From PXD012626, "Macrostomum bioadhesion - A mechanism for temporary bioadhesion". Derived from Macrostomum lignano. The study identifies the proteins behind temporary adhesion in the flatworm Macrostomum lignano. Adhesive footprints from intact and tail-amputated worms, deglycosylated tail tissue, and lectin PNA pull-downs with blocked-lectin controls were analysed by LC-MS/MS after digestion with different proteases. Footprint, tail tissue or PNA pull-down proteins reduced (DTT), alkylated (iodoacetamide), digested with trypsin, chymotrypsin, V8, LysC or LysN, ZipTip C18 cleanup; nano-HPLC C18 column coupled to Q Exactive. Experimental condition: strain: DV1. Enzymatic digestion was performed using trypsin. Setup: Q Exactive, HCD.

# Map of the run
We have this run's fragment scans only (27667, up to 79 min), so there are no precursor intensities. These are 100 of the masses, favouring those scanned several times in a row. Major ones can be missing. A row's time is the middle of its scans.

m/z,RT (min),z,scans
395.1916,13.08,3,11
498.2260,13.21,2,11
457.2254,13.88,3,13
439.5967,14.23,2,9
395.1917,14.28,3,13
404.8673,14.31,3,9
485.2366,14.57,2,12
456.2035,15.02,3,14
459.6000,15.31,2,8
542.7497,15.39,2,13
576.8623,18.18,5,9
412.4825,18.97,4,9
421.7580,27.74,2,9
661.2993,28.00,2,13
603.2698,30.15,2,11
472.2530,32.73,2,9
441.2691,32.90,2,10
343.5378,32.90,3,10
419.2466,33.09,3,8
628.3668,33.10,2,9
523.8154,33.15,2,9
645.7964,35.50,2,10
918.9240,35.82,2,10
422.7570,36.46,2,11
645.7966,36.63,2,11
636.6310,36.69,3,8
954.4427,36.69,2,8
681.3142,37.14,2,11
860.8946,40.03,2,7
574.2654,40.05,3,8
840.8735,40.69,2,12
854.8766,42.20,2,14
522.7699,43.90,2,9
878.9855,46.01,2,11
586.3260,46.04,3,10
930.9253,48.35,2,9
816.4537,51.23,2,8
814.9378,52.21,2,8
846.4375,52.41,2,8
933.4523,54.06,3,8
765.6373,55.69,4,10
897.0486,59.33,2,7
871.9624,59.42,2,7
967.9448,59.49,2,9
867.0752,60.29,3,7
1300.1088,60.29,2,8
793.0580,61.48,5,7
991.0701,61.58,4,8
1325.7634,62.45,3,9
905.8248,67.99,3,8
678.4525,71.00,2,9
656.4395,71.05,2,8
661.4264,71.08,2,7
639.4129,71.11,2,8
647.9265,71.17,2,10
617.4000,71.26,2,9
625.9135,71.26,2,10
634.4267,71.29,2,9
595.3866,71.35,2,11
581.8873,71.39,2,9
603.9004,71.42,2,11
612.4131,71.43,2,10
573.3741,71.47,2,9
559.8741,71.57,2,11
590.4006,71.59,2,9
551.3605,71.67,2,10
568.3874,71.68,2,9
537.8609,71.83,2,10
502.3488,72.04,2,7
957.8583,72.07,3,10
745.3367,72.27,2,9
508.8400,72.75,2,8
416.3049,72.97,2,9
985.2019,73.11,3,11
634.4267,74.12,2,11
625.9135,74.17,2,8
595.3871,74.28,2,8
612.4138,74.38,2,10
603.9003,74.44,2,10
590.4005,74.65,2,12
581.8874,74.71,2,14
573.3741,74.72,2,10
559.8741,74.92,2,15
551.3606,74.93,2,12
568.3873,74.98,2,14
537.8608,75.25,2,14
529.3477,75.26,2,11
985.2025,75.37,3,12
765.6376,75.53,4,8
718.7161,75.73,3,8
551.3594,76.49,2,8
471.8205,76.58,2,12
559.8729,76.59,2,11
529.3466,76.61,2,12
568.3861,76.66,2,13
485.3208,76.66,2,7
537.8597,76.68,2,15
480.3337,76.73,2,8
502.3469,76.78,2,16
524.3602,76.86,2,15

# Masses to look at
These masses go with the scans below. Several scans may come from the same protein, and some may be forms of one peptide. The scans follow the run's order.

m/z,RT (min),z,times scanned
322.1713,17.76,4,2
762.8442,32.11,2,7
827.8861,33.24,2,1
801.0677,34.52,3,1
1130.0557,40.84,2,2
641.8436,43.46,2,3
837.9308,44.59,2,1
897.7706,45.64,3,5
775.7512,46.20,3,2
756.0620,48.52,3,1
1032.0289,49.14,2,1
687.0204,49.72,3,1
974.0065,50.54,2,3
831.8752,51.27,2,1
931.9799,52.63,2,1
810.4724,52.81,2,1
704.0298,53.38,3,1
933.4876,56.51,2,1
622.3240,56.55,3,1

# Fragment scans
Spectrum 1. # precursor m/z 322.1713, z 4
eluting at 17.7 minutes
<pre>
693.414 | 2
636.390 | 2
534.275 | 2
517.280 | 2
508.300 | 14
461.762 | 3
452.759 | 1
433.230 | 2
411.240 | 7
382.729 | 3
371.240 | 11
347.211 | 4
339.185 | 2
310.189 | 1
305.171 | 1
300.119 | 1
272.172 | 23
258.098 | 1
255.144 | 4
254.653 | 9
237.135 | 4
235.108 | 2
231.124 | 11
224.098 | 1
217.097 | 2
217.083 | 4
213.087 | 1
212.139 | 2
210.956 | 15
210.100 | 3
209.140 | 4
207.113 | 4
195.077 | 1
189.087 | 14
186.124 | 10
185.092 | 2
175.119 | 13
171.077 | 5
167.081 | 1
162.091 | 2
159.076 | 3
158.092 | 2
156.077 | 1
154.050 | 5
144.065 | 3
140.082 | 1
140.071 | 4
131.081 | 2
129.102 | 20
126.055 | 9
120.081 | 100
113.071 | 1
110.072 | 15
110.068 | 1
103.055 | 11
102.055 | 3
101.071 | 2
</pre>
Ions assigned:
| m/z | ion |
|---|---|
| 175.119 | y1+ |
| 272.172 | y2+ |
| 371.240 | y3+ |
| 186.124 | y3++ |
| 508.300 | y4+ |
| 254.653 | y4++ |
| 636.390 | y5+ |
| 693.414 | y6+ |
| 347.211 | y6++ |
| 382.729 | y7++ |
| 411.240 | y8++ |
| 461.762 | y9++ |
| 235.108 | b2+ |
| 158.092 | y1-NH3+ |
| 255.144 | y2-NH3+ |
| 310.189 | y5-NH3++ |
| 452.759 | y9-H2O++ |
| 517.280 | y10-H2O++ |
| 217.097 | b2-H2O+ |
| 207.113 | a2+ |
| 131.081 | int(TG-CO) |
| 159.076 | int(TG) |
| 189.087 | int(SE-CO) |
| 209.140 | int(HV-CO) |
| 217.083 | int(SE) |
| 237.135 | int(HV) |
| 102.055 | imm. E |
| 110.072 | imm. H |
| 120.081 | imm. F |
Putative peptide: FSETGAGKHVPR - confident, 99%

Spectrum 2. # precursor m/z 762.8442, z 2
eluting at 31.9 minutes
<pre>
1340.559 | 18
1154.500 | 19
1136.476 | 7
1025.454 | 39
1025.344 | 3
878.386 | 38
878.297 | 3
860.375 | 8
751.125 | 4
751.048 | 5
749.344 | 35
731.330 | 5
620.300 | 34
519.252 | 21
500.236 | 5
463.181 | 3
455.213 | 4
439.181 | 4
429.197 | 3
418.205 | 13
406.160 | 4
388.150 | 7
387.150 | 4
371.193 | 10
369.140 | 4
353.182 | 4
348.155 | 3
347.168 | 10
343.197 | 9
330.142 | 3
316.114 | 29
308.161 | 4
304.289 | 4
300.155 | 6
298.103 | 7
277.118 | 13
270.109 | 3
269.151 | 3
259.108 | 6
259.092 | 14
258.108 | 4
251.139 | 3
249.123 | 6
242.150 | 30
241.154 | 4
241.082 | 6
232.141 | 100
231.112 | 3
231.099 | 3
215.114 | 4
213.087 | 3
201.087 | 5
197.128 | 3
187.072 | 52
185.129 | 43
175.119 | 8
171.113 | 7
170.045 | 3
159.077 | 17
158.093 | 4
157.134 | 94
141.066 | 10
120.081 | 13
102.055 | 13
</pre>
Ions assigned: no assignments
Putative peptide: no confident match

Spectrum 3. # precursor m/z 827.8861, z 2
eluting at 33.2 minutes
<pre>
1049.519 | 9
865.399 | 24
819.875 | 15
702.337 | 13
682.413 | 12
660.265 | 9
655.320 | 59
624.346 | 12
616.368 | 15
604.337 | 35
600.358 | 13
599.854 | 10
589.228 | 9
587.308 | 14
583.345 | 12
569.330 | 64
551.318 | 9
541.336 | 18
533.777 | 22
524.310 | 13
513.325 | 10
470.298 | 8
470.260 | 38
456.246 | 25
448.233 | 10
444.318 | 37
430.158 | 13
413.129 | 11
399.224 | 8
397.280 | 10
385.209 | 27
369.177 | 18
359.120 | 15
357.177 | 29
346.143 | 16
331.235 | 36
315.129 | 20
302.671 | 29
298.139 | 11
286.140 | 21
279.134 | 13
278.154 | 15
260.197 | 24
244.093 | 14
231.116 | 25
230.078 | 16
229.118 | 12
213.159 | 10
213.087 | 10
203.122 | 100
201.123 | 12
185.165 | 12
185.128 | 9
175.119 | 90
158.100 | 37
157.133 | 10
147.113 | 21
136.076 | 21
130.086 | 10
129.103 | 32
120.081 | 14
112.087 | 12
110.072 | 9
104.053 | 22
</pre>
Ions assigned:
| m/z | ion |
|---|---|
| 175.119 | y1+ |
| 604.337 | y4+ |
| 533.777 | y8++ |
| 655.320 | y10++ |
| 231.116 | b2+ |
| 346.143 | b3+ |
| 589.228 | b5+ |
| 660.265 | b6+ |
| 587.308 | y4-NH3+ |
| 702.337 | y5-NH3+ |
| 865.399 | y6-NH3+ |
| 1049.519 | y8-NH3+ |
| 203.122 | a2+ |
| 315.129 | int(NEA) |
| 359.120 | int(DNE) |
| 430.158 | int(DNEA) |
| 104.053 | imm. M |
| 112.087 | imm. R-NH3 |
| 136.076 | imm. Y |
Putative peptide: MVDNEAIYDIC[+57.0215]RR - probable, 85%; alternatively MVDNEAIYDLC[+57.0215]RR - unlikely, 10%
Mass alone cannot separate the I and L versions.

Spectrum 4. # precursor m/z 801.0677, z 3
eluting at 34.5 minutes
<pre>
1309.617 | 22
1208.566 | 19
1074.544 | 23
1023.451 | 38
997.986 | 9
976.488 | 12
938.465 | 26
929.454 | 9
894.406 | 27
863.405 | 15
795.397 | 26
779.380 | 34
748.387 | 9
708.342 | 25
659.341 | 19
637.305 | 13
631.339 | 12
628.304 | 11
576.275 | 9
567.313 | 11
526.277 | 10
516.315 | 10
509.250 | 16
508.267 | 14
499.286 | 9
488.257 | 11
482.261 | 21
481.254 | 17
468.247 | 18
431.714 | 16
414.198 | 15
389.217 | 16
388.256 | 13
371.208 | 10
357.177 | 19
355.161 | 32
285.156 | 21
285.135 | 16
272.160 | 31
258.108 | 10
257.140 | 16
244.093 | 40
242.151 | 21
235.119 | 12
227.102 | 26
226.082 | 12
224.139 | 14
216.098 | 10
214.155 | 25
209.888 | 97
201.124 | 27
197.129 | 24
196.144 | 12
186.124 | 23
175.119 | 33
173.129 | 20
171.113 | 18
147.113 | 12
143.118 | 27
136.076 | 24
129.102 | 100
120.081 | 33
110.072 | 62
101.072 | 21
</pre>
Ions assigned:
| m/z | ion |
|---|---|
| 175.119 | y1+ |
| 637.305 | y5+ |
| 708.342 | y6+ |
| 779.380 | y7+ |
| 894.406 | y8+ |
| 1023.451 | y9+ |
| 576.275 | y10++ |
| 1208.566 | y11+ |
| 1309.617 | y12+ |
| 938.465 | y17++ |
| 242.151 | b2+ |
| 389.217 | b3+ |
| 526.277 | b4+ |
| 929.454 | y17-H2O++ |
| 997.986 | y18-H2O++ |
| 224.139 | b2-H2O+ |
| 371.208 | b3-H2O+ |
| 508.267 | b4-H2O+ |
| 509.250 | b4-NH3+ |
| 863.405 | b7-NH3+ |
| 431.714 | b7-H2O++ |
| 976.488 | b8-NH3+ |
| 488.257 | b8-H2O++ |
| 101.072 | a1+ |
| 214.155 | a2+ |
| 795.397 | precursor-NH3+++ |
| 173.129 | int(VT-CO) |
| 186.124 | int(GK) |
| 201.124 | int(VT) |
| 227.102 | int(PE) |
| 235.119 | int(HP) |
| 257.140 | int(FH-CO) |
| 258.108 | int(EQ) |
| 285.135 | int(FH) |
| 355.161 | int(PEQ) |
| 468.247 | int(PEQL) |
| 567.313 | int(PEQLV) |
| 110.072 | imm. H |
| 120.081 | imm. F |
| 136.076 | imm. Y |
Putative peptide: QLFHPEQLVTGKEDAANNYAR - probable, 95%

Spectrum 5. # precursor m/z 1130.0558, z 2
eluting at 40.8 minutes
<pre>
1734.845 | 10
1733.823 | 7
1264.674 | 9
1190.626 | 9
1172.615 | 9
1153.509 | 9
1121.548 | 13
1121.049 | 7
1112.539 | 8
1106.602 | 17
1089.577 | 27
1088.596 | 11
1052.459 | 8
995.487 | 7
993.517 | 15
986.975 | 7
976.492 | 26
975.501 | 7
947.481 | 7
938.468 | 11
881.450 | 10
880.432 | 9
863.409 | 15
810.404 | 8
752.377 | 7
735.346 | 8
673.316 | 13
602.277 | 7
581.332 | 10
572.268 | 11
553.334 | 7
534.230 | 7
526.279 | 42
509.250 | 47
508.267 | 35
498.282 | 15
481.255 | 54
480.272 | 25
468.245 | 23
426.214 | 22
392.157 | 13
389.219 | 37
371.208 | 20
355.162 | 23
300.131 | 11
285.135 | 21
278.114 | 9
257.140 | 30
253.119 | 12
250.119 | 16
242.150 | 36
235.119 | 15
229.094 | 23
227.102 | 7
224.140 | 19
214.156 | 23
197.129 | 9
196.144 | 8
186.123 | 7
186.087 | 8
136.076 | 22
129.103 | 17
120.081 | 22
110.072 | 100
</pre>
Ions assigned:
| m/z | ion |
|---|---|
| 253.119 | y2+ |
| 1052.459 | y10+ |
| 1153.509 | y11+ |
| 1733.823 | y16+ |
| 242.150 | b2+ |
| 389.219 | b3+ |
| 526.279 | b4+ |
| 752.377 | b6+ |
| 880.432 | b7+ |
| 993.517 | b8+ |
| 1106.602 | b9+ |
| 1264.674 | b11+ |
| 224.140 | b2-H2O+ |
| 371.208 | b3-H2O+ |
| 508.267 | b4-H2O+ |
| 509.250 | b4-NH3+ |
| 735.346 | b6-NH3+ |
| 863.409 | b7-NH3+ |
| 975.501 | b8-H2O+ |
| 976.492 | b8-NH3+ |
| 1088.596 | b9-H2O+ |
| 1089.577 | b9-NH3+ |
| 1190.626 | b10-NH3+ |
| 810.404 | b14-NH3++ |
| 881.450 | b16-NH3++ |
| 938.468 | b17-NH3++ |
| 995.487 | b18-NH3++ |
| 214.156 | a2+ |
| 498.282 | a4+ |
| 1121.049 | precursor-H2O++ |
| 1121.548 | precursor-NH3++ |
| 186.087 | int(AN) |
| 186.123 | int(GK) |
| 227.102 | int(PE) |
| 229.094 | int(NN) |
| 235.119 | int(HP) |
| 250.119 | int(NY-CO) |
| 257.140 | int(FH-CO) |
| 278.114 | int(NY) |
| 285.135 | int(FH) |
| 300.131 | int(ANN) |
| 355.162 | int(PEQ) |
| 392.157 | int(NNY) |
| 468.245 | int(PEQL) |
| 581.332 | int(PEQLI) |
| 110.072 | imm. H |
| 120.081 | imm. F |
| 136.076 | imm. Y |
Putative peptide: QLFHPEQLITGKEDAANNYA - confident, 99%

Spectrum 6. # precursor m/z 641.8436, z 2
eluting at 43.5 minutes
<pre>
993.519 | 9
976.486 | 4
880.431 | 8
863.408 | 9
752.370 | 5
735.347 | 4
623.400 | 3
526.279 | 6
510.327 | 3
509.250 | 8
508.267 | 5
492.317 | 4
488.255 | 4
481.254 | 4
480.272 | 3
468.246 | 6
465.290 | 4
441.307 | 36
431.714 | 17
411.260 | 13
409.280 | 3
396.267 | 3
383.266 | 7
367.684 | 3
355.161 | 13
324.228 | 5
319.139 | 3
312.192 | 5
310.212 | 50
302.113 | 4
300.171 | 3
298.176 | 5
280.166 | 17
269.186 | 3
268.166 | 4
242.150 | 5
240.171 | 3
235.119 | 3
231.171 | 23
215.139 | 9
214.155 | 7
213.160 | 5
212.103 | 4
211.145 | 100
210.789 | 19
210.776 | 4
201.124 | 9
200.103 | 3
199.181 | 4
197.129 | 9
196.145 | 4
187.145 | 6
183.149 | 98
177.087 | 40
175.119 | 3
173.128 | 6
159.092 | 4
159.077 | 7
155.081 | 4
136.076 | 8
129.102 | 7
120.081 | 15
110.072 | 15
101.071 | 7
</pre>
Relative to scan 5, this peptide measures about 976.42 Da lighter. Shared peaks include that scan's b2+, b4+, b6+, b7+ and b8+. Moved by the same mass: scan 5's y11+ to 177.087 (y2+ here).
Ions assigned:
| m/z | ion |
|---|---|
| 177.087 | y2+ |
| 242.150 | b2+ |
| 526.279 | b4+ |
| 752.370 | b6+ |
| 880.431 | b7+ |
| 993.519 | b8+ |
| 159.077 | y2-H2O+ |
| 508.267 | b4-H2O+ |
| 509.250 | b4-NH3+ |
| 735.347 | b6-NH3+ |
| 367.684 | b6-H2O++ |
| 863.408 | b7-NH3+ |
| 431.714 | b7-H2O++ |
| 976.486 | b8-NH3+ |
| 488.255 | b8-H2O++ |
| 101.071 | a1+ |
| 214.155 | a2+ |
| 355.161 | int(PEQ) |
| 468.246 | int(PEQL) |
| 110.072 | imm. H |
| 120.081 | imm. F |
Putative peptide: QLFHPEQLITG - confident, 99%

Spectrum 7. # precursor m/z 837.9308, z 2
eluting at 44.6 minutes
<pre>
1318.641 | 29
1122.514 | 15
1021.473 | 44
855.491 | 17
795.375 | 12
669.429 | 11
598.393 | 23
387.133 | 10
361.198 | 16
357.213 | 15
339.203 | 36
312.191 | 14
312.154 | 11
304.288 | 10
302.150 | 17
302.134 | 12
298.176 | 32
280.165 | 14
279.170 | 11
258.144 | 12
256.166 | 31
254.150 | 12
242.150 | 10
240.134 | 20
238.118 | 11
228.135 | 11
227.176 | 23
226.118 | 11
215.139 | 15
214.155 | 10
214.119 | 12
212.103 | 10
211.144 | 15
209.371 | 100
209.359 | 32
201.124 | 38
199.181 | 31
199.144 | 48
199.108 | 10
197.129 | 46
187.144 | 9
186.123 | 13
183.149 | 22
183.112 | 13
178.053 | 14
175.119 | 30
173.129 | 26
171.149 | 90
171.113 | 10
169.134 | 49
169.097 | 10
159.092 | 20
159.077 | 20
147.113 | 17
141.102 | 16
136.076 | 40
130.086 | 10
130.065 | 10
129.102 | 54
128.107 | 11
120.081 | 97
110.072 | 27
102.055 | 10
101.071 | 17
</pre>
Ions assigned:
| m/z | ion |
|---|---|
| 175.119 | y1+ |
| 361.198 | y2+ |
| 795.375 | y6+ |
| 1021.473 | y8+ |
| 1122.514 | y9+ |
| 1318.641 | y11+ |
| 199.144 | b2+ |
| 256.166 | b3+ |
| 357.213 | b4+ |
| 339.203 | b4-H2O+ |
| 171.149 | a2+ |
| 240.134 | int(VGT-H2O) |
| 258.144 | int(VGT) |
| 280.165 | int(TPV-H2O) |
| 298.176 | int(TPV) |
| 102.055 | imm. E |
| 120.081 | imm. F |
| 159.092 | imm. W |
Putative peptide: VVGTPVTPETFGEWR - probable, 90%

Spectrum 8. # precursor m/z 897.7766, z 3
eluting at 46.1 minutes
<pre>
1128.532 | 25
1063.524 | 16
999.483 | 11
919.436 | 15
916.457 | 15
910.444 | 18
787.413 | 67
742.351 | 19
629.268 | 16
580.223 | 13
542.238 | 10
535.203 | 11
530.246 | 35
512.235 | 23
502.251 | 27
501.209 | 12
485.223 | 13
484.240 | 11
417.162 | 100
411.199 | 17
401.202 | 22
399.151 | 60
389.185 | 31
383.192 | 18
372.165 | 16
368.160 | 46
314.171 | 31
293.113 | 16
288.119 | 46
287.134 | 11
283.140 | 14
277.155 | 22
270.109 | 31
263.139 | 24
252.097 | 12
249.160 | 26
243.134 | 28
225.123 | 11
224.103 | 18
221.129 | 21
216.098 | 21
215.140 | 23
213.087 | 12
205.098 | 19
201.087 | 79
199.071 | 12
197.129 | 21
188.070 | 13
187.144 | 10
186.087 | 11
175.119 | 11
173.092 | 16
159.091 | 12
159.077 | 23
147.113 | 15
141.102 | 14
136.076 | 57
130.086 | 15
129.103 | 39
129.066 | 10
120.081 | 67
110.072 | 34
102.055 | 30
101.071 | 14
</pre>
Ions assigned:
| m/z | ion |
|---|---|
| 147.113 | y1+ |
| 787.413 | y7+ |
| 916.457 | y8+ |
| 1063.524 | y9+ |
| 372.165 | b3+ |
| 501.209 | b4+ |
| 629.268 | b5+ |
| 742.351 | b6+ |
| 999.483 | b9+ |
| 1128.532 | b10+ |
| 129.103 | y1-H2O+ |
| 130.086 | y1-NH3+ |
| 910.444 | b8-H2O+ |
| 283.140 | int(PAN) |
| 287.134 | int(TNA) |
| 314.171 | int(AEI) |
| 411.199 | int(PANQ) |
| 542.238 | int(PANQM) |
| 101.071 | imm. Q |
| 102.055 | imm. E |
| 110.072 | imm. H |
| 120.081 | imm. F |
| 136.076 | imm. Y |
Putative peptide: AYHEQLSVAEITNATFEPANQMVK - probable, 90%

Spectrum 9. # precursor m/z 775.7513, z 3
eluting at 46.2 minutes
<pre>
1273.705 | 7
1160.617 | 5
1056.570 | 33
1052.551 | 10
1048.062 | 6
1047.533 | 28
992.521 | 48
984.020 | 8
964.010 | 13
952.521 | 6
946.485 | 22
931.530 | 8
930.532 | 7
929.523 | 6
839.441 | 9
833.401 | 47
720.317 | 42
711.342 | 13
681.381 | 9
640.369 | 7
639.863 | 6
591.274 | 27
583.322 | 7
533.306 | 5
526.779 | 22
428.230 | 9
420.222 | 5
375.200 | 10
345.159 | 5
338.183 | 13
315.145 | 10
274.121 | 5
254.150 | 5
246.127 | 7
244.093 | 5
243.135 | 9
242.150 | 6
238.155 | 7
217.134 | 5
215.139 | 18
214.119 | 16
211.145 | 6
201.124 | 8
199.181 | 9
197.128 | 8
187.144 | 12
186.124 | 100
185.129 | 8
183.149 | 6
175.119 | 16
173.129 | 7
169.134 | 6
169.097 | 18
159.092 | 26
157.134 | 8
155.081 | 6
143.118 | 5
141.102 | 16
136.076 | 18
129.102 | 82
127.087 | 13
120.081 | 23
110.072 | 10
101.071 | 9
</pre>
Ions assigned: no assignments
Putative peptide: none found

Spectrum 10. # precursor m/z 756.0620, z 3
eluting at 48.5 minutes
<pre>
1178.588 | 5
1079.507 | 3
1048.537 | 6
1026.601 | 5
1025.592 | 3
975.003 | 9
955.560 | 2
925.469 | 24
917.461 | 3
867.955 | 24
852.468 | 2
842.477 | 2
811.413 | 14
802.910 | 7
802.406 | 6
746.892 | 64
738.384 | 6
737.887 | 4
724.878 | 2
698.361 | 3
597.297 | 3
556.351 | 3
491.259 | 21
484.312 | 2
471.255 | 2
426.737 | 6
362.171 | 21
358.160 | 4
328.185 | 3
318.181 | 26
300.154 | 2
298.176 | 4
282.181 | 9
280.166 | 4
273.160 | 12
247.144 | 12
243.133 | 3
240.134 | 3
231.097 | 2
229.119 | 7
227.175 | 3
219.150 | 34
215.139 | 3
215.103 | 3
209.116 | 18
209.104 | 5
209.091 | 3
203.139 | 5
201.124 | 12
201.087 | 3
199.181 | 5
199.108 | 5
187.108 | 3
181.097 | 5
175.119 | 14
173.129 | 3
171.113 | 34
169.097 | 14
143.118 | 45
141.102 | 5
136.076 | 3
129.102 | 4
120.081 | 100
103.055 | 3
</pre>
Ions assigned:
| m/z | ion |
|---|---|
| 175.119 | y1+ |
| 597.297 | y5+ |
| 852.468 | y7+ |
| 426.737 | y7++ |
| 491.259 | y8++ |
| 698.361 | y12++ |
| 746.892 | y13++ |
| 811.413 | y14++ |
| 867.955 | y15++ |
| 925.469 | y16++ |
| 975.003 | y17++ |
| 1048.537 | y18++ |
| 171.113 | b2+ |
| 318.181 | b3+ |
| 1079.507 | y9-NH3+ |
| 1178.588 | y10-NH3+ |
| 737.887 | y13-H2O++ |
| 738.384 | y13-NH3++ |
| 802.406 | y14-H2O++ |
| 143.118 | a2+ |
| 173.129 | int(TV-CO) |
| 181.097 | int(PT-H2O) |
| 187.108 | int(VD-CO) |
| 199.108 | int(PT) |
| 201.124 | int(TV) |
| 215.103 | int(VD) |
| 215.139 | int(LE-CO) |
| 219.150 | int(VF-CO) |
| 229.119 | int(DL) |
| 243.133 | int(LE) |
| 247.144 | int(VF) |
| 280.166 | int(PTV-H2O) |
| 298.176 | int(PTV) |
| 328.185 | int(VDL) |
| 358.160 | int(DLE) |
| 362.171 | int(FVD) |
| 120.081 | imm. F |
| 136.076 | imm. Y |
| 802.910 | y14-H2O++ M+1 |
Putative peptide: AVFVDLEPTVVDEVRTGTYR - confident, 99%

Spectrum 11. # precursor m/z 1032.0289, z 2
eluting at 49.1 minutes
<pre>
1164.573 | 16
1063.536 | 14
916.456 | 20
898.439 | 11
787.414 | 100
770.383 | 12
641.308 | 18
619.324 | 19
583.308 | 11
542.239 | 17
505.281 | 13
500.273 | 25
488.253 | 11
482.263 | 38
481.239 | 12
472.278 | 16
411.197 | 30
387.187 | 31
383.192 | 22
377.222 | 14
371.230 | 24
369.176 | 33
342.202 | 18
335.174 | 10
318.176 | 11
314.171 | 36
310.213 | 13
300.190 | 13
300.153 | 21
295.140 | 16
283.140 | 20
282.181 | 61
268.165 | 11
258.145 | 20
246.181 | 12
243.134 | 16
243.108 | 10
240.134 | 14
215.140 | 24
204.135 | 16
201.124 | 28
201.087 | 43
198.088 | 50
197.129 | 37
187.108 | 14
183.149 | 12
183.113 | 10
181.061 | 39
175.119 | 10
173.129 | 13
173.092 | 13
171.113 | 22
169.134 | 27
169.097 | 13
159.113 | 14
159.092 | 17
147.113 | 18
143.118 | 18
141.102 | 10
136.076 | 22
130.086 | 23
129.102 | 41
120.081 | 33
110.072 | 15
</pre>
Relative to scan 8, the neutral mass is about 628.26 Da lighter. Recurring here: that scan's y1+, y7+ and y8+. Moved by the same mass: scan 8's b10+ to 500.273 (b5+ here).
Ions assigned:
| m/z | ion |
|---|---|
| 147.113 | y1+ |
| 246.181 | y2+ |
| 377.222 | y3+ |
| 505.281 | y4+ |
| 619.324 | y5+ |
| 787.414 | y7+ |
| 916.456 | y8+ |
| 1164.573 | y10+ |
| 201.124 | b2+ |
| 300.190 | b3+ |
| 371.230 | b4+ |
| 500.273 | b5+ |
| 129.102 | y1-H2O+ |
| 130.086 | y1-NH3+ |
| 488.253 | y4-NH3+ |
| 770.383 | y7-NH3+ |
| 898.439 | y8-H2O+ |
| 183.113 | b2-H2O+ |
| 282.181 | b3-H2O+ |
| 482.263 | b5-H2O+ |
| 173.129 | a2+ |
| 472.278 | a5+ |
| 240.134 | int(SVA-H2O) |
| 258.145 | int(SVA) |
| 283.140 | int(PAN) |
| 314.171 | int(AEI) |
| 387.187 | int(SVAE) |
| 411.197 | int(PANQ) |
| 542.239 | int(PANQM) |
| 641.308 | int(PANQMV) |
| 120.081 | imm. F |
Putative peptide: LSVAEITNATFEPANQMVK - confident, 99%

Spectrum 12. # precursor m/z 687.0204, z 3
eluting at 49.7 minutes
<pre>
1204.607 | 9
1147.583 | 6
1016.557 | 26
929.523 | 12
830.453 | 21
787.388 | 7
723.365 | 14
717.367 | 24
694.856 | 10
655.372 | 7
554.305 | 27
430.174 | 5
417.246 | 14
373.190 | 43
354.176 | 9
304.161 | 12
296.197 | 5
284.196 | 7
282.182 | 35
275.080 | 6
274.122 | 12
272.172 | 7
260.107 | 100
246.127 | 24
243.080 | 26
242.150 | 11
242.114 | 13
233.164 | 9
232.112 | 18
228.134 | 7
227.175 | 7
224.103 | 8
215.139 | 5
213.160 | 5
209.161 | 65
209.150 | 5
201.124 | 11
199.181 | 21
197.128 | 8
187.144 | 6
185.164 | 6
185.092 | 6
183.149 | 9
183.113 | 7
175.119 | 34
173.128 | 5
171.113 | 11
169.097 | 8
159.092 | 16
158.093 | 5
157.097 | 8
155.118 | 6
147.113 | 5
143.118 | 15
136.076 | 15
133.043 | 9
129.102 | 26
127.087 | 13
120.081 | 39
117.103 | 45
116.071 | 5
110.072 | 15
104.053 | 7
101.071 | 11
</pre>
Ions assigned:
| m/z | ion |
|---|---|
| 175.119 | y1+ |
| 304.161 | y2+ |
| 417.246 | y3+ |
| 554.305 | y4+ |
| 717.367 | y5+ |
| 830.453 | y6+ |
| 929.523 | y7+ |
| 1016.557 | y8+ |
| 1147.583 | y9+ |
| 1204.607 | y10+ |
| 694.856 | y12++ |
| 723.365 | y13++ |
| 787.388 | y15++ |
| 260.107 | b2+ |
| 373.190 | b3+ |
| 158.093 | y1-NH3+ |
| 232.112 | a2+ |
| 143.118 | int(IG-CO) |
| 157.097 | int(PS-CO) |
| 171.113 | int(IG) |
| 185.092 | int(PS) |
| 185.164 | int(VL-CO) |
| 199.181 | int(LI-CO) |
| 213.160 | int(VL) |
| 224.103 | int(GPS-H2O) |
| 227.175 | int(LI) |
| 242.114 | int(GPS) |
| 242.150 | int(IGA) |
| 246.127 | int(C[+57.0215]L-CO) |
| 274.122 | int(C[+57.0215]L) |
| 284.196 | int(LIG) |
| 104.053 | imm. M |
| 110.072 | imm. H |
| 133.043 | imm. C(cam) |
| 136.076 | imm. Y |
Putative peptide: VC[+57.0215]LIGAGPSGMSVLYHLER - confident, 99%

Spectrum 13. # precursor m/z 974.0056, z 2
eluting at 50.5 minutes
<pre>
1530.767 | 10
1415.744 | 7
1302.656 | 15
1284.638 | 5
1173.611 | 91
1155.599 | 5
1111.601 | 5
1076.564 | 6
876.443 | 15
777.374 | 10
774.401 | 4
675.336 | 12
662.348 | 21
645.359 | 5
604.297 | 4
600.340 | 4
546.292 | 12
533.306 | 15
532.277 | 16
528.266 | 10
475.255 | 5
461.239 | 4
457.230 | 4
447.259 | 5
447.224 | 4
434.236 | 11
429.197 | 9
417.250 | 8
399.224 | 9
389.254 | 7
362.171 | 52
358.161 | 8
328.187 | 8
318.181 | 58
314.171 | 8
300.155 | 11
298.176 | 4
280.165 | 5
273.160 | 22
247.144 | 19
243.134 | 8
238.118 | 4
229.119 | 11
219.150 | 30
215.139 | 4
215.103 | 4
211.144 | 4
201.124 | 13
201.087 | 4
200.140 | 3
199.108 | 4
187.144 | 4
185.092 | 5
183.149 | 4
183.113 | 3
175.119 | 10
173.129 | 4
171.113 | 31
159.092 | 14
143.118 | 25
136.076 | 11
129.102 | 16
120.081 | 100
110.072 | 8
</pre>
Relative to scan 10, the neutral mass is about 319.17 Da lighter. Shared peaks include scan 10's b2+ and b3+. Shifted by that mass: scan 10's y7+ to 533.306 (y5+ here).
Ions assigned:
| m/z | ion |
|---|---|
| 434.236 | y4+ |
| 533.306 | y5+ |
| 662.348 | y6+ |
| 777.374 | y7+ |
| 876.443 | y8+ |
| 1076.564 | y10+ |
| 1173.611 | y11+ |
| 1302.656 | y12+ |
| 1415.744 | y13+ |
| 1530.767 | y14+ |
| 171.113 | b2+ |
| 318.181 | b3+ |
| 417.250 | b4+ |
| 532.277 | b5+ |
| 645.359 | b6+ |
| 774.401 | b7+ |
| 1155.599 | y11-H2O+ |
| 1284.638 | y12-H2O+ |
| 143.118 | a2+ |
| 389.254 | a4+ |
| 173.129 | int(TV-CO) |
| 183.113 | int(TV-H2O) |
| 199.108 | int(PT) |
| 201.124 | int(TV) |
| 215.103 | int(VD) |
| 215.139 | int(LE-CO) |
| 219.150 | int(VF-CO) |
| 229.119 | int(DL) |
| 243.134 | int(LE) |
| 247.144 | int(VF) |
| 280.165 | int(PTV-H2O) |
| 298.176 | int(PTV) |
| 314.171 | int(VVD) |
| 328.187 | int(VDL) |
| 358.161 | int(DLE) |
| 362.171 | int(FVD) |
| 457.230 | int(VDLE) |
| 461.239 | int(VFVD) |
| 475.255 | int(FVDL) |
| 120.081 | imm. F |
Putative peptide: AVFVDLEPTVVDEVRTGT - confident, 99%

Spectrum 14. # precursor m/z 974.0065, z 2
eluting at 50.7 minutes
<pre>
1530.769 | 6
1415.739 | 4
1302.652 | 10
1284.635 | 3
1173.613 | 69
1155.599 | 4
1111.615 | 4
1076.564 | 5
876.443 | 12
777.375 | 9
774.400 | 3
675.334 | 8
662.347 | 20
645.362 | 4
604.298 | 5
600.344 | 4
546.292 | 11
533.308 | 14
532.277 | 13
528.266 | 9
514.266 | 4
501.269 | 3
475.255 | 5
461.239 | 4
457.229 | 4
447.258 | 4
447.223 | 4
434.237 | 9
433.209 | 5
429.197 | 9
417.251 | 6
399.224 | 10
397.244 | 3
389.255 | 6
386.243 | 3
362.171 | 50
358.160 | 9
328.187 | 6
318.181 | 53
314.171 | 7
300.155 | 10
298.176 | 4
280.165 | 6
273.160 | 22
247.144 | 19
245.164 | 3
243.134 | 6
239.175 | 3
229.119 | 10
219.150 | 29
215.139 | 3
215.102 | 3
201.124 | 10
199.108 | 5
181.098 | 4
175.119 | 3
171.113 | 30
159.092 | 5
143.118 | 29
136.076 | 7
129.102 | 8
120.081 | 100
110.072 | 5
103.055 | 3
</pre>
The same precursor as scan 13 and at about the same time. The peaks in common include scan 13's y6+, y7+, y8+, y10+, y11+, y12+, y13+ and y14+.
Ions assigned:
| m/z | ion |
|---|---|
| 434.237 | y4+ |
| 533.308 | y5+ |
| 662.347 | y6+ |
| 777.375 | y7+ |
| 876.443 | y8+ |
| 1076.564 | y10+ |
| 1173.613 | y11+ |
| 1302.652 | y12+ |
| 1415.739 | y13+ |
| 1530.769 | y14+ |
| 171.113 | b2+ |
| 318.181 | b3+ |
| 417.251 | b4+ |
| 532.277 | b5+ |
| 645.362 | b6+ |
| 774.400 | b7+ |
| 1155.599 | y11-H2O+ |
| 1284.635 | y12-H2O+ |
| 514.266 | b5-H2O+ |
| 143.118 | a2+ |
| 389.255 | a4+ |
| 181.098 | int(PT-H2O) |
| 199.108 | int(PT) |
| 201.124 | int(TV) |
| 215.102 | int(VD) |
| 215.139 | int(LE-CO) |
| 219.150 | int(VF-CO) |
| 229.119 | int(DL) |
| 243.134 | int(LE) |
| 247.144 | int(VF) |
| 280.165 | int(PTV-H2O) |
| 298.176 | int(PTV) |
| 314.171 | int(VVD) |
| 328.187 | int(VDL) |
| 358.160 | int(DLE) |
| 362.171 | int(FVD) |
| 397.244 | int(PTVV) |
| 457.229 | int(VDLE) |
| 461.239 | int(VFVD) |
| 475.255 | int(FVDL) |
| 120.081 | imm. F |
Putative peptide: AVFVDLEPTVVDEVRTGT - confident, 99%

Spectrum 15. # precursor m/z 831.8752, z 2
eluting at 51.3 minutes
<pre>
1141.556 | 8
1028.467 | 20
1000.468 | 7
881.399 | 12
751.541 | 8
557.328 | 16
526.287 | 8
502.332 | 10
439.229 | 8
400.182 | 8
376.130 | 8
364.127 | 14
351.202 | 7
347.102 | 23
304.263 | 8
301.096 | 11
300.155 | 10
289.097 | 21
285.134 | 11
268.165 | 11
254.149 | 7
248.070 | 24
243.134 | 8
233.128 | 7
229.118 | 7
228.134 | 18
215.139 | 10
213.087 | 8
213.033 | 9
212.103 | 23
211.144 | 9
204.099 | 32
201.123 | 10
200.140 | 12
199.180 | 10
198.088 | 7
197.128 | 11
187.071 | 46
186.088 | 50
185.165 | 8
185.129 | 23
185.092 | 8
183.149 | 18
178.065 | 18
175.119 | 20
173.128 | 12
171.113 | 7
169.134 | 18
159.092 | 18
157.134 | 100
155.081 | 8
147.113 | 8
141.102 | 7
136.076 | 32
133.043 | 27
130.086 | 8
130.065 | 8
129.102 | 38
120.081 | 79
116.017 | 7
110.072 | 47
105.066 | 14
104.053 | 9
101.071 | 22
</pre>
Ions assigned:
| m/z | ion |
|---|---|
| 204.099 | y2+ |
| 364.127 | y3+ |
| 185.129 | b2+ |
| 300.155 | b3+ |
| 881.399 | b8+ |
| 1028.467 | b9+ |
| 1141.556 | b10+ |
| 186.088 | y2-H2O+ |
| 187.071 | y2-NH3+ |
| 347.102 | y3-NH3+ |
| 157.134 | a2+ |
| 1000.468 | a9+ |
| 376.130 | int(SC[+57.0215]Q) |
| 101.071 | imm. Q |
| 110.072 | imm. H |
| 120.081 | imm. F |
| 133.043 | imm. C(cam) |
Putative peptide: AIDDSLEHFLASC[+57.0215]QG - confident, 99%

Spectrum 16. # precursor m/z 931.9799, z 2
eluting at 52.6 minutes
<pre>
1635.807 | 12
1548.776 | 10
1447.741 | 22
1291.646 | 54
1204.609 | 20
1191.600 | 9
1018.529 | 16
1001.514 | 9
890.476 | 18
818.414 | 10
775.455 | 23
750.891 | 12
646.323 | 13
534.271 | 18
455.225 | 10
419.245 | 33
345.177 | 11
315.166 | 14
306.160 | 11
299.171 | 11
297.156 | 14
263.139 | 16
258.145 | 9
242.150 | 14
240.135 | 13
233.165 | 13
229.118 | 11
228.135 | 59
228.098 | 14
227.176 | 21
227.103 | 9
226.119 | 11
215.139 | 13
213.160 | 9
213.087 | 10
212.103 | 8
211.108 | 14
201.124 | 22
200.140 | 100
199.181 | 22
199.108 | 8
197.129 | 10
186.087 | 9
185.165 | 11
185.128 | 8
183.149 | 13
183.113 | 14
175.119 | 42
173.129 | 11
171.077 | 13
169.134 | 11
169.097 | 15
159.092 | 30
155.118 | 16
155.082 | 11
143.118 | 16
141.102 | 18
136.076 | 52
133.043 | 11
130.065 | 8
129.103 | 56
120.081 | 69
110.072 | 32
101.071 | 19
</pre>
Ions assigned:
| m/z | ion |
|---|---|
| 175.119 | y1+ |
| 306.160 | y2+ |
| 419.245 | y3+ |
| 534.271 | y4+ |
| 775.455 | y6+ |
| 890.476 | y7+ |
| 1018.529 | y8+ |
| 1204.609 | y9+ |
| 1291.646 | y10+ |
| 646.323 | y10++ |
| 1447.741 | y12+ |
| 1548.776 | y13+ |
| 1635.807 | y14+ |
| 818.414 | y14++ |
| 228.135 | b2+ |
| 315.166 | b3+ |
| 1001.514 | y8-NH3+ |
| 211.108 | b2-NH3+ |
| 297.156 | b3-H2O+ |
| 455.225 | b5-H2O+ |
| 200.140 | a2+ |
| 173.129 | int(LS-CO) |
| 183.113 | int(LS-H2O) |
| 201.124 | int(LS) |
| 229.118 | int(DL) |
| 240.135 | int(TGV-H2O) |
| 258.145 | int(TGV) |
| 345.177 | int(STGV) |
| 101.071 | imm. Q |
| 159.092 | imm. W |
Putative peptide: NLSTGVSWQDLKDLMR - probable, 90%

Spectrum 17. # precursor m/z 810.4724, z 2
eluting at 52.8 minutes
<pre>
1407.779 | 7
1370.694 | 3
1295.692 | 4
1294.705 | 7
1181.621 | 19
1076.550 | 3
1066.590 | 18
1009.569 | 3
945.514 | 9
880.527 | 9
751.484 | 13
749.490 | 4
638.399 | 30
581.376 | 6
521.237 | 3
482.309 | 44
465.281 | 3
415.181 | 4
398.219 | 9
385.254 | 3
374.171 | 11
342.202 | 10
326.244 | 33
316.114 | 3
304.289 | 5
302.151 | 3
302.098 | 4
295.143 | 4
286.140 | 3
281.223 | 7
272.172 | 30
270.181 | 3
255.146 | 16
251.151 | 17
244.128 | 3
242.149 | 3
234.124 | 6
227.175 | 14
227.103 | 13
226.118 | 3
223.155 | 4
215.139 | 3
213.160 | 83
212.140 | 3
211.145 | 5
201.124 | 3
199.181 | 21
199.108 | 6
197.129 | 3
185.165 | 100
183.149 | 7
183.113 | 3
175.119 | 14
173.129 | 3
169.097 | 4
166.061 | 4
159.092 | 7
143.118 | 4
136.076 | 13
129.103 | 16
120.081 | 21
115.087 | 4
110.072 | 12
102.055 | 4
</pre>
Ions assigned:
| m/z | ion |
|---|---|
| 175.119 | y1+ |
| 272.172 | y2+ |
| 385.254 | y3+ |
| 482.309 | y4+ |
| 581.376 | y5+ |
| 638.399 | y6+ |
| 751.484 | y7+ |
| 880.527 | y8+ |
| 1009.569 | y9+ |
| 1066.590 | y10+ |
| 1181.621 | y11+ |
| 1294.705 | y12+ |
| 1407.779 | y13+ |
| 213.160 | b2+ |
| 326.244 | b3+ |
| 255.146 | y2-NH3+ |
| 465.281 | y4-NH3+ |
| 185.165 | a2+ |
| 183.149 | int(PI-CO) |
| 197.129 | int(VP) |
| 199.181 | int(IL-CO) |
| 211.145 | int(PI) |
| 227.175 | int(IL) |
| 270.181 | int(IGV) |
| 286.140 | int(LDG) |
| 302.098 | int(DGE) |
| 316.114 | int(GEE) |
| 342.202 | int(LLD) |
| 415.181 | int(LDGE) |
| 102.055 | imm. E |
Putative peptide: VILLDGEEIGVPIPR - probable, 90%; alternatively VILLDGEEIGVPLPR - unlikely, 5%
Mass alone cannot separate the I and L versions.

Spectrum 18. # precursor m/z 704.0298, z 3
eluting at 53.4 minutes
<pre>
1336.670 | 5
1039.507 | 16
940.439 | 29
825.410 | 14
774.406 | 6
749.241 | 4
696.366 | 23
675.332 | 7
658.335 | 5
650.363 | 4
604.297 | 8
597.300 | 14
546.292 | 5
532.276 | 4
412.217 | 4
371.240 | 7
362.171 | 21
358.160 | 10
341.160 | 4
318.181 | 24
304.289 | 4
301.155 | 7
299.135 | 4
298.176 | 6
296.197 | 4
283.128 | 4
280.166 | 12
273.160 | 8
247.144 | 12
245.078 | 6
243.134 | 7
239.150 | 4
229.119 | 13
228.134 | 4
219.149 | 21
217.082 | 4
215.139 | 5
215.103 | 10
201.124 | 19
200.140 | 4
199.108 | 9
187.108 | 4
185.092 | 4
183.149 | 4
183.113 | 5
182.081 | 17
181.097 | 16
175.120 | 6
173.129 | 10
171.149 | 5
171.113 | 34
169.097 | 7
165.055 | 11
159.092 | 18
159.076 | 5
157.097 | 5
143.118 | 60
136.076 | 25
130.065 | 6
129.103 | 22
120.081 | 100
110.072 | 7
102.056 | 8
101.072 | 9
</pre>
Relative to scan 10, this peptide measures about 156.10 Da lighter. Shared peaks include that scan's b2+ and b3+. Shifted by that mass: that scan's y7+ to 696.366 (y6+ here).
Ions assigned:
| m/z | ion |
|---|---|
| 182.081 | y1+ |
| 283.128 | y2+ |
| 597.300 | y5+ |
| 696.366 | y6+ |
| 825.410 | y7+ |
| 940.439 | y8+ |
| 1039.507 | y9+ |
| 1336.670 | y12+ |
| 171.113 | b2+ |
| 318.181 | b3+ |
| 532.276 | b5+ |
| 774.406 | b7+ |
| 143.118 | a2+ |
| 159.076 | int(TG) |
| 173.129 | int(TV-CO) |
| 181.097 | int(PT-H2O) |
| 183.113 | int(TV-H2O) |
| 187.108 | int(VD-CO) |
| 199.108 | int(PT) |
| 201.124 | int(TV) |
| 215.103 | int(VD) |
| 215.139 | int(LE-CO) |
| 217.082 | int(DE-CO) |
| 219.149 | int(VF-CO) |
| 229.119 | int(DL) |
| 243.134 | int(LE) |
| 245.078 | int(DE) |
| 247.144 | int(VF) |
| 280.166 | int(PTV-H2O) |
| 298.176 | int(PTV) |
| 358.160 | int(DLE) |
| 362.171 | int(FVD) |
| 102.056 | imm. E |
| 120.081 | imm. F |
| 136.076 | imm. Y |
Putative peptide: AVFVDLEPTVVDEVRTGTY - confident, 99%

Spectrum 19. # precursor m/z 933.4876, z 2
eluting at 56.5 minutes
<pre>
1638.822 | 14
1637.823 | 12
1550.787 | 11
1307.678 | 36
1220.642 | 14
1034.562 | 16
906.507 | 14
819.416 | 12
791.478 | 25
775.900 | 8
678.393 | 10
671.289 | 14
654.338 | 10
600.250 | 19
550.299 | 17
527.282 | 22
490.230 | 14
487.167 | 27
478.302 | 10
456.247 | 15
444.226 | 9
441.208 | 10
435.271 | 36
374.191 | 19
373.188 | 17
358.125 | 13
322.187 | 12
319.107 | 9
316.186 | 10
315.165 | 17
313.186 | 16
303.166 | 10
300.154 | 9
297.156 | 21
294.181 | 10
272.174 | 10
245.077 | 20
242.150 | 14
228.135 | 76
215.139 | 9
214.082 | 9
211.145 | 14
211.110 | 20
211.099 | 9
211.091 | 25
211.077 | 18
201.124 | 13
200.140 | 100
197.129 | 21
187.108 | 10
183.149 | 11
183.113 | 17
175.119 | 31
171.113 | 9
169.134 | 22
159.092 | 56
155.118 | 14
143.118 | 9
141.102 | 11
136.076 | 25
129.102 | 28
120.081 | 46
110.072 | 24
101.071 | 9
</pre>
Ions assigned:
| m/z | ion |
|---|---|
| 175.119 | y1+ |
| 322.187 | y2+ |
| 435.271 | y3+ |
| 550.299 | y4+ |
| 678.393 | y5+ |
| 791.478 | y6+ |
| 906.507 | y7+ |
| 1034.562 | y8+ |
| 1220.642 | y9+ |
| 1307.678 | y10+ |
| 654.338 | y10++ |
| 1550.787 | y13+ |
| 775.900 | y13++ |
| 1637.823 | y14+ |
| 819.416 | y14++ |
| 228.135 | b2+ |
| 315.165 | b3+ |
| 211.110 | b2-NH3+ |
| 297.156 | b3-H2O+ |
| 441.208 | b5-H2O+ |
| 200.140 | a2+ |
| 183.113 | int(LS-H2O) |
| 187.108 | int(VS) |
| 201.124 | int(LS) |
| 373.188 | int(VSW) |
| 101.071 | imm. Q |
| 120.081 | imm. F |
| 159.092 | imm. W |
| 1638.822 | y14+ M+1 |
Putative peptide: NLSSGVSWQDLKDLFR with an M+1 precursor - probable, 90%

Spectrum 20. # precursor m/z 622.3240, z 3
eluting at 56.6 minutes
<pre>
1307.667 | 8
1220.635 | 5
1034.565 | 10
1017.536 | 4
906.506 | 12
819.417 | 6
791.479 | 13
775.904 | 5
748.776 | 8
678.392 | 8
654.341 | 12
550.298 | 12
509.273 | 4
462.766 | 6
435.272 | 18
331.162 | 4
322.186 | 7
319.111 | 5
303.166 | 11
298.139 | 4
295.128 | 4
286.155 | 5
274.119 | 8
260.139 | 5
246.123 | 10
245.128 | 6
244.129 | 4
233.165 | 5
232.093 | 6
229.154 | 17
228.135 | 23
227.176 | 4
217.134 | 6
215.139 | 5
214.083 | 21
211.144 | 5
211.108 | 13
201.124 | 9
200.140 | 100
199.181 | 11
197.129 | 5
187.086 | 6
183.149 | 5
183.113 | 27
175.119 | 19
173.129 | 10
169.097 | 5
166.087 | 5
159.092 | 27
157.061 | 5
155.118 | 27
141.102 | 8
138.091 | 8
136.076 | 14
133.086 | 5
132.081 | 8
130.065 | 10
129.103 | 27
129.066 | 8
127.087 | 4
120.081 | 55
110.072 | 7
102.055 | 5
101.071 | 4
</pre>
Ions assigned:
| m/z | ion |
|---|---|
| 175.119 | y1+ |
| 322.186 | y2+ |
| 435.272 | y3+ |
| 550.298 | y4+ |
| 678.392 | y5+ |
| 791.479 | y6+ |
| 906.506 | y7+ |
| 1034.565 | y8+ |
| 1220.635 | y9+ |
| 1307.667 | y10+ |
| 654.341 | y10++ |
| 775.904 | y13++ |
| 819.417 | y14++ |
| 228.135 | b2+ |
| 1017.536 | y8-NH3+ |
| 509.273 | y8-NH3++ |
| 211.108 | b2-NH3+ |
| 298.139 | b3-NH3+ |
| 200.140 | a2+ |
| 173.129 | int(LS-CO) |
| 183.113 | int(LS-H2O) |
| 201.124 | int(LS) |
| 214.083 | int(SSG-H2O) |
| 232.093 | int(SSG) |
| 244.129 | int(KD) |
| 246.123 | int(SW-CO) |
| 274.119 | int(SW) |
| 331.162 | int(SSGV) |
| 101.071 | imm. Q |
| 120.081 | imm. F |
| 159.092 | imm. W |
Putative peptide: NLSSGVSWQDLKDLFR - confident, 99%

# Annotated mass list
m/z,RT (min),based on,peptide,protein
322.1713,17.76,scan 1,FSETGAGKHVPR,Tubulin alpha chain (A0A267HAR4)
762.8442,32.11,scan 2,unknown,-
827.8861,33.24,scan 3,MVDNEAIYDIC[+57.0215]RR,Tubulin alpha chain (A0A267HAR4)
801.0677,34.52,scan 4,QLFHPEQLVTGKEDAANNYAR,a variant or close relative of Tubulin alpha chain (A0A267HAR4)
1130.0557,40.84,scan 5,QLFHPEQLITGKEDAANNYA,Tubulin alpha chain (A0A267HAR4)
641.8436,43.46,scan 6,QLFHPEQLITG,Tubulin alpha chain (A0A267HAR4)
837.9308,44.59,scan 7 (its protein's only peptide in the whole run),VVGTPVTPETFGEWR,RWD domain-containing protein (A0A1I8HQH0) (rests on one peptide)
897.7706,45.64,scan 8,AYHEQLSVAEITNATFEPANQMVK,Tubulin alpha chain (A0A267HAR4)
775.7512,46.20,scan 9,unknown,-
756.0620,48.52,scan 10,AVFVDLEPTVVDEVRTGTYR,Tubulin alpha chain (A0A267HAR4)
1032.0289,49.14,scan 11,LSVAEITNATFEPANQMVK,Tubulin alpha chain (A0A267HAR4)
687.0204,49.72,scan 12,VC[+57.0215]LIGAGPSGMSVLYHLER,Flavin-containing monooxygenase (A0A1I8GTI7)
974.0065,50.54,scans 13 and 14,AVFVDLEPTVVDEVRTGT,Tubulin alpha chain (A0A267HAR4)
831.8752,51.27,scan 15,AIDDSLEHFLASC[+57.0215]QG,Flavin-containing monooxygenase (A0A1I8GTI7)
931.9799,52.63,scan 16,NLSTGVSWQDLKDLMR,RRM domain-containing protein (A0A1I8I8X6)
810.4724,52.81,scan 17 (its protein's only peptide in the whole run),VILLDGEEIGVPIPR,FERM domain-containing protein (A0A267DQC6) (rests on one peptide)
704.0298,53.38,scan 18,AVFVDLEPTVVDEVRTGTY,Tubulin alpha chain (A0A267HAR4)
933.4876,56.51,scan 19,NLSSGVSWQDLKDLFR with an M+1 precursor,a variant or close relative of RRM domain-containing protein (A0A1I8I8X6)
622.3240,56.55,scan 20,NLSSGVSWQDLKDLFR,a variant or close relative of RRM domain-containing protein (A0A1I8I8X6)

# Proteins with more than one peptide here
- Scans 1, 3, 4, 5, 6, 8, 10, 11, 13, 14 and 18: 10 peptides of Tubulin alpha chain (BOX15_Mlig013123g1, A0A267HAR4) or of its close relatives.
- Scans 12 and 15: 2 peptides of Flavin-containing monooxygenase (A0A1I8GTI7). These scans cover residues 382-400 and 824-838 of its 839 residues.
- Scans 16, 19 and 20: 2 peptides of RRM domain-containing protein (A0A1I8I8X6) or of its close relatives.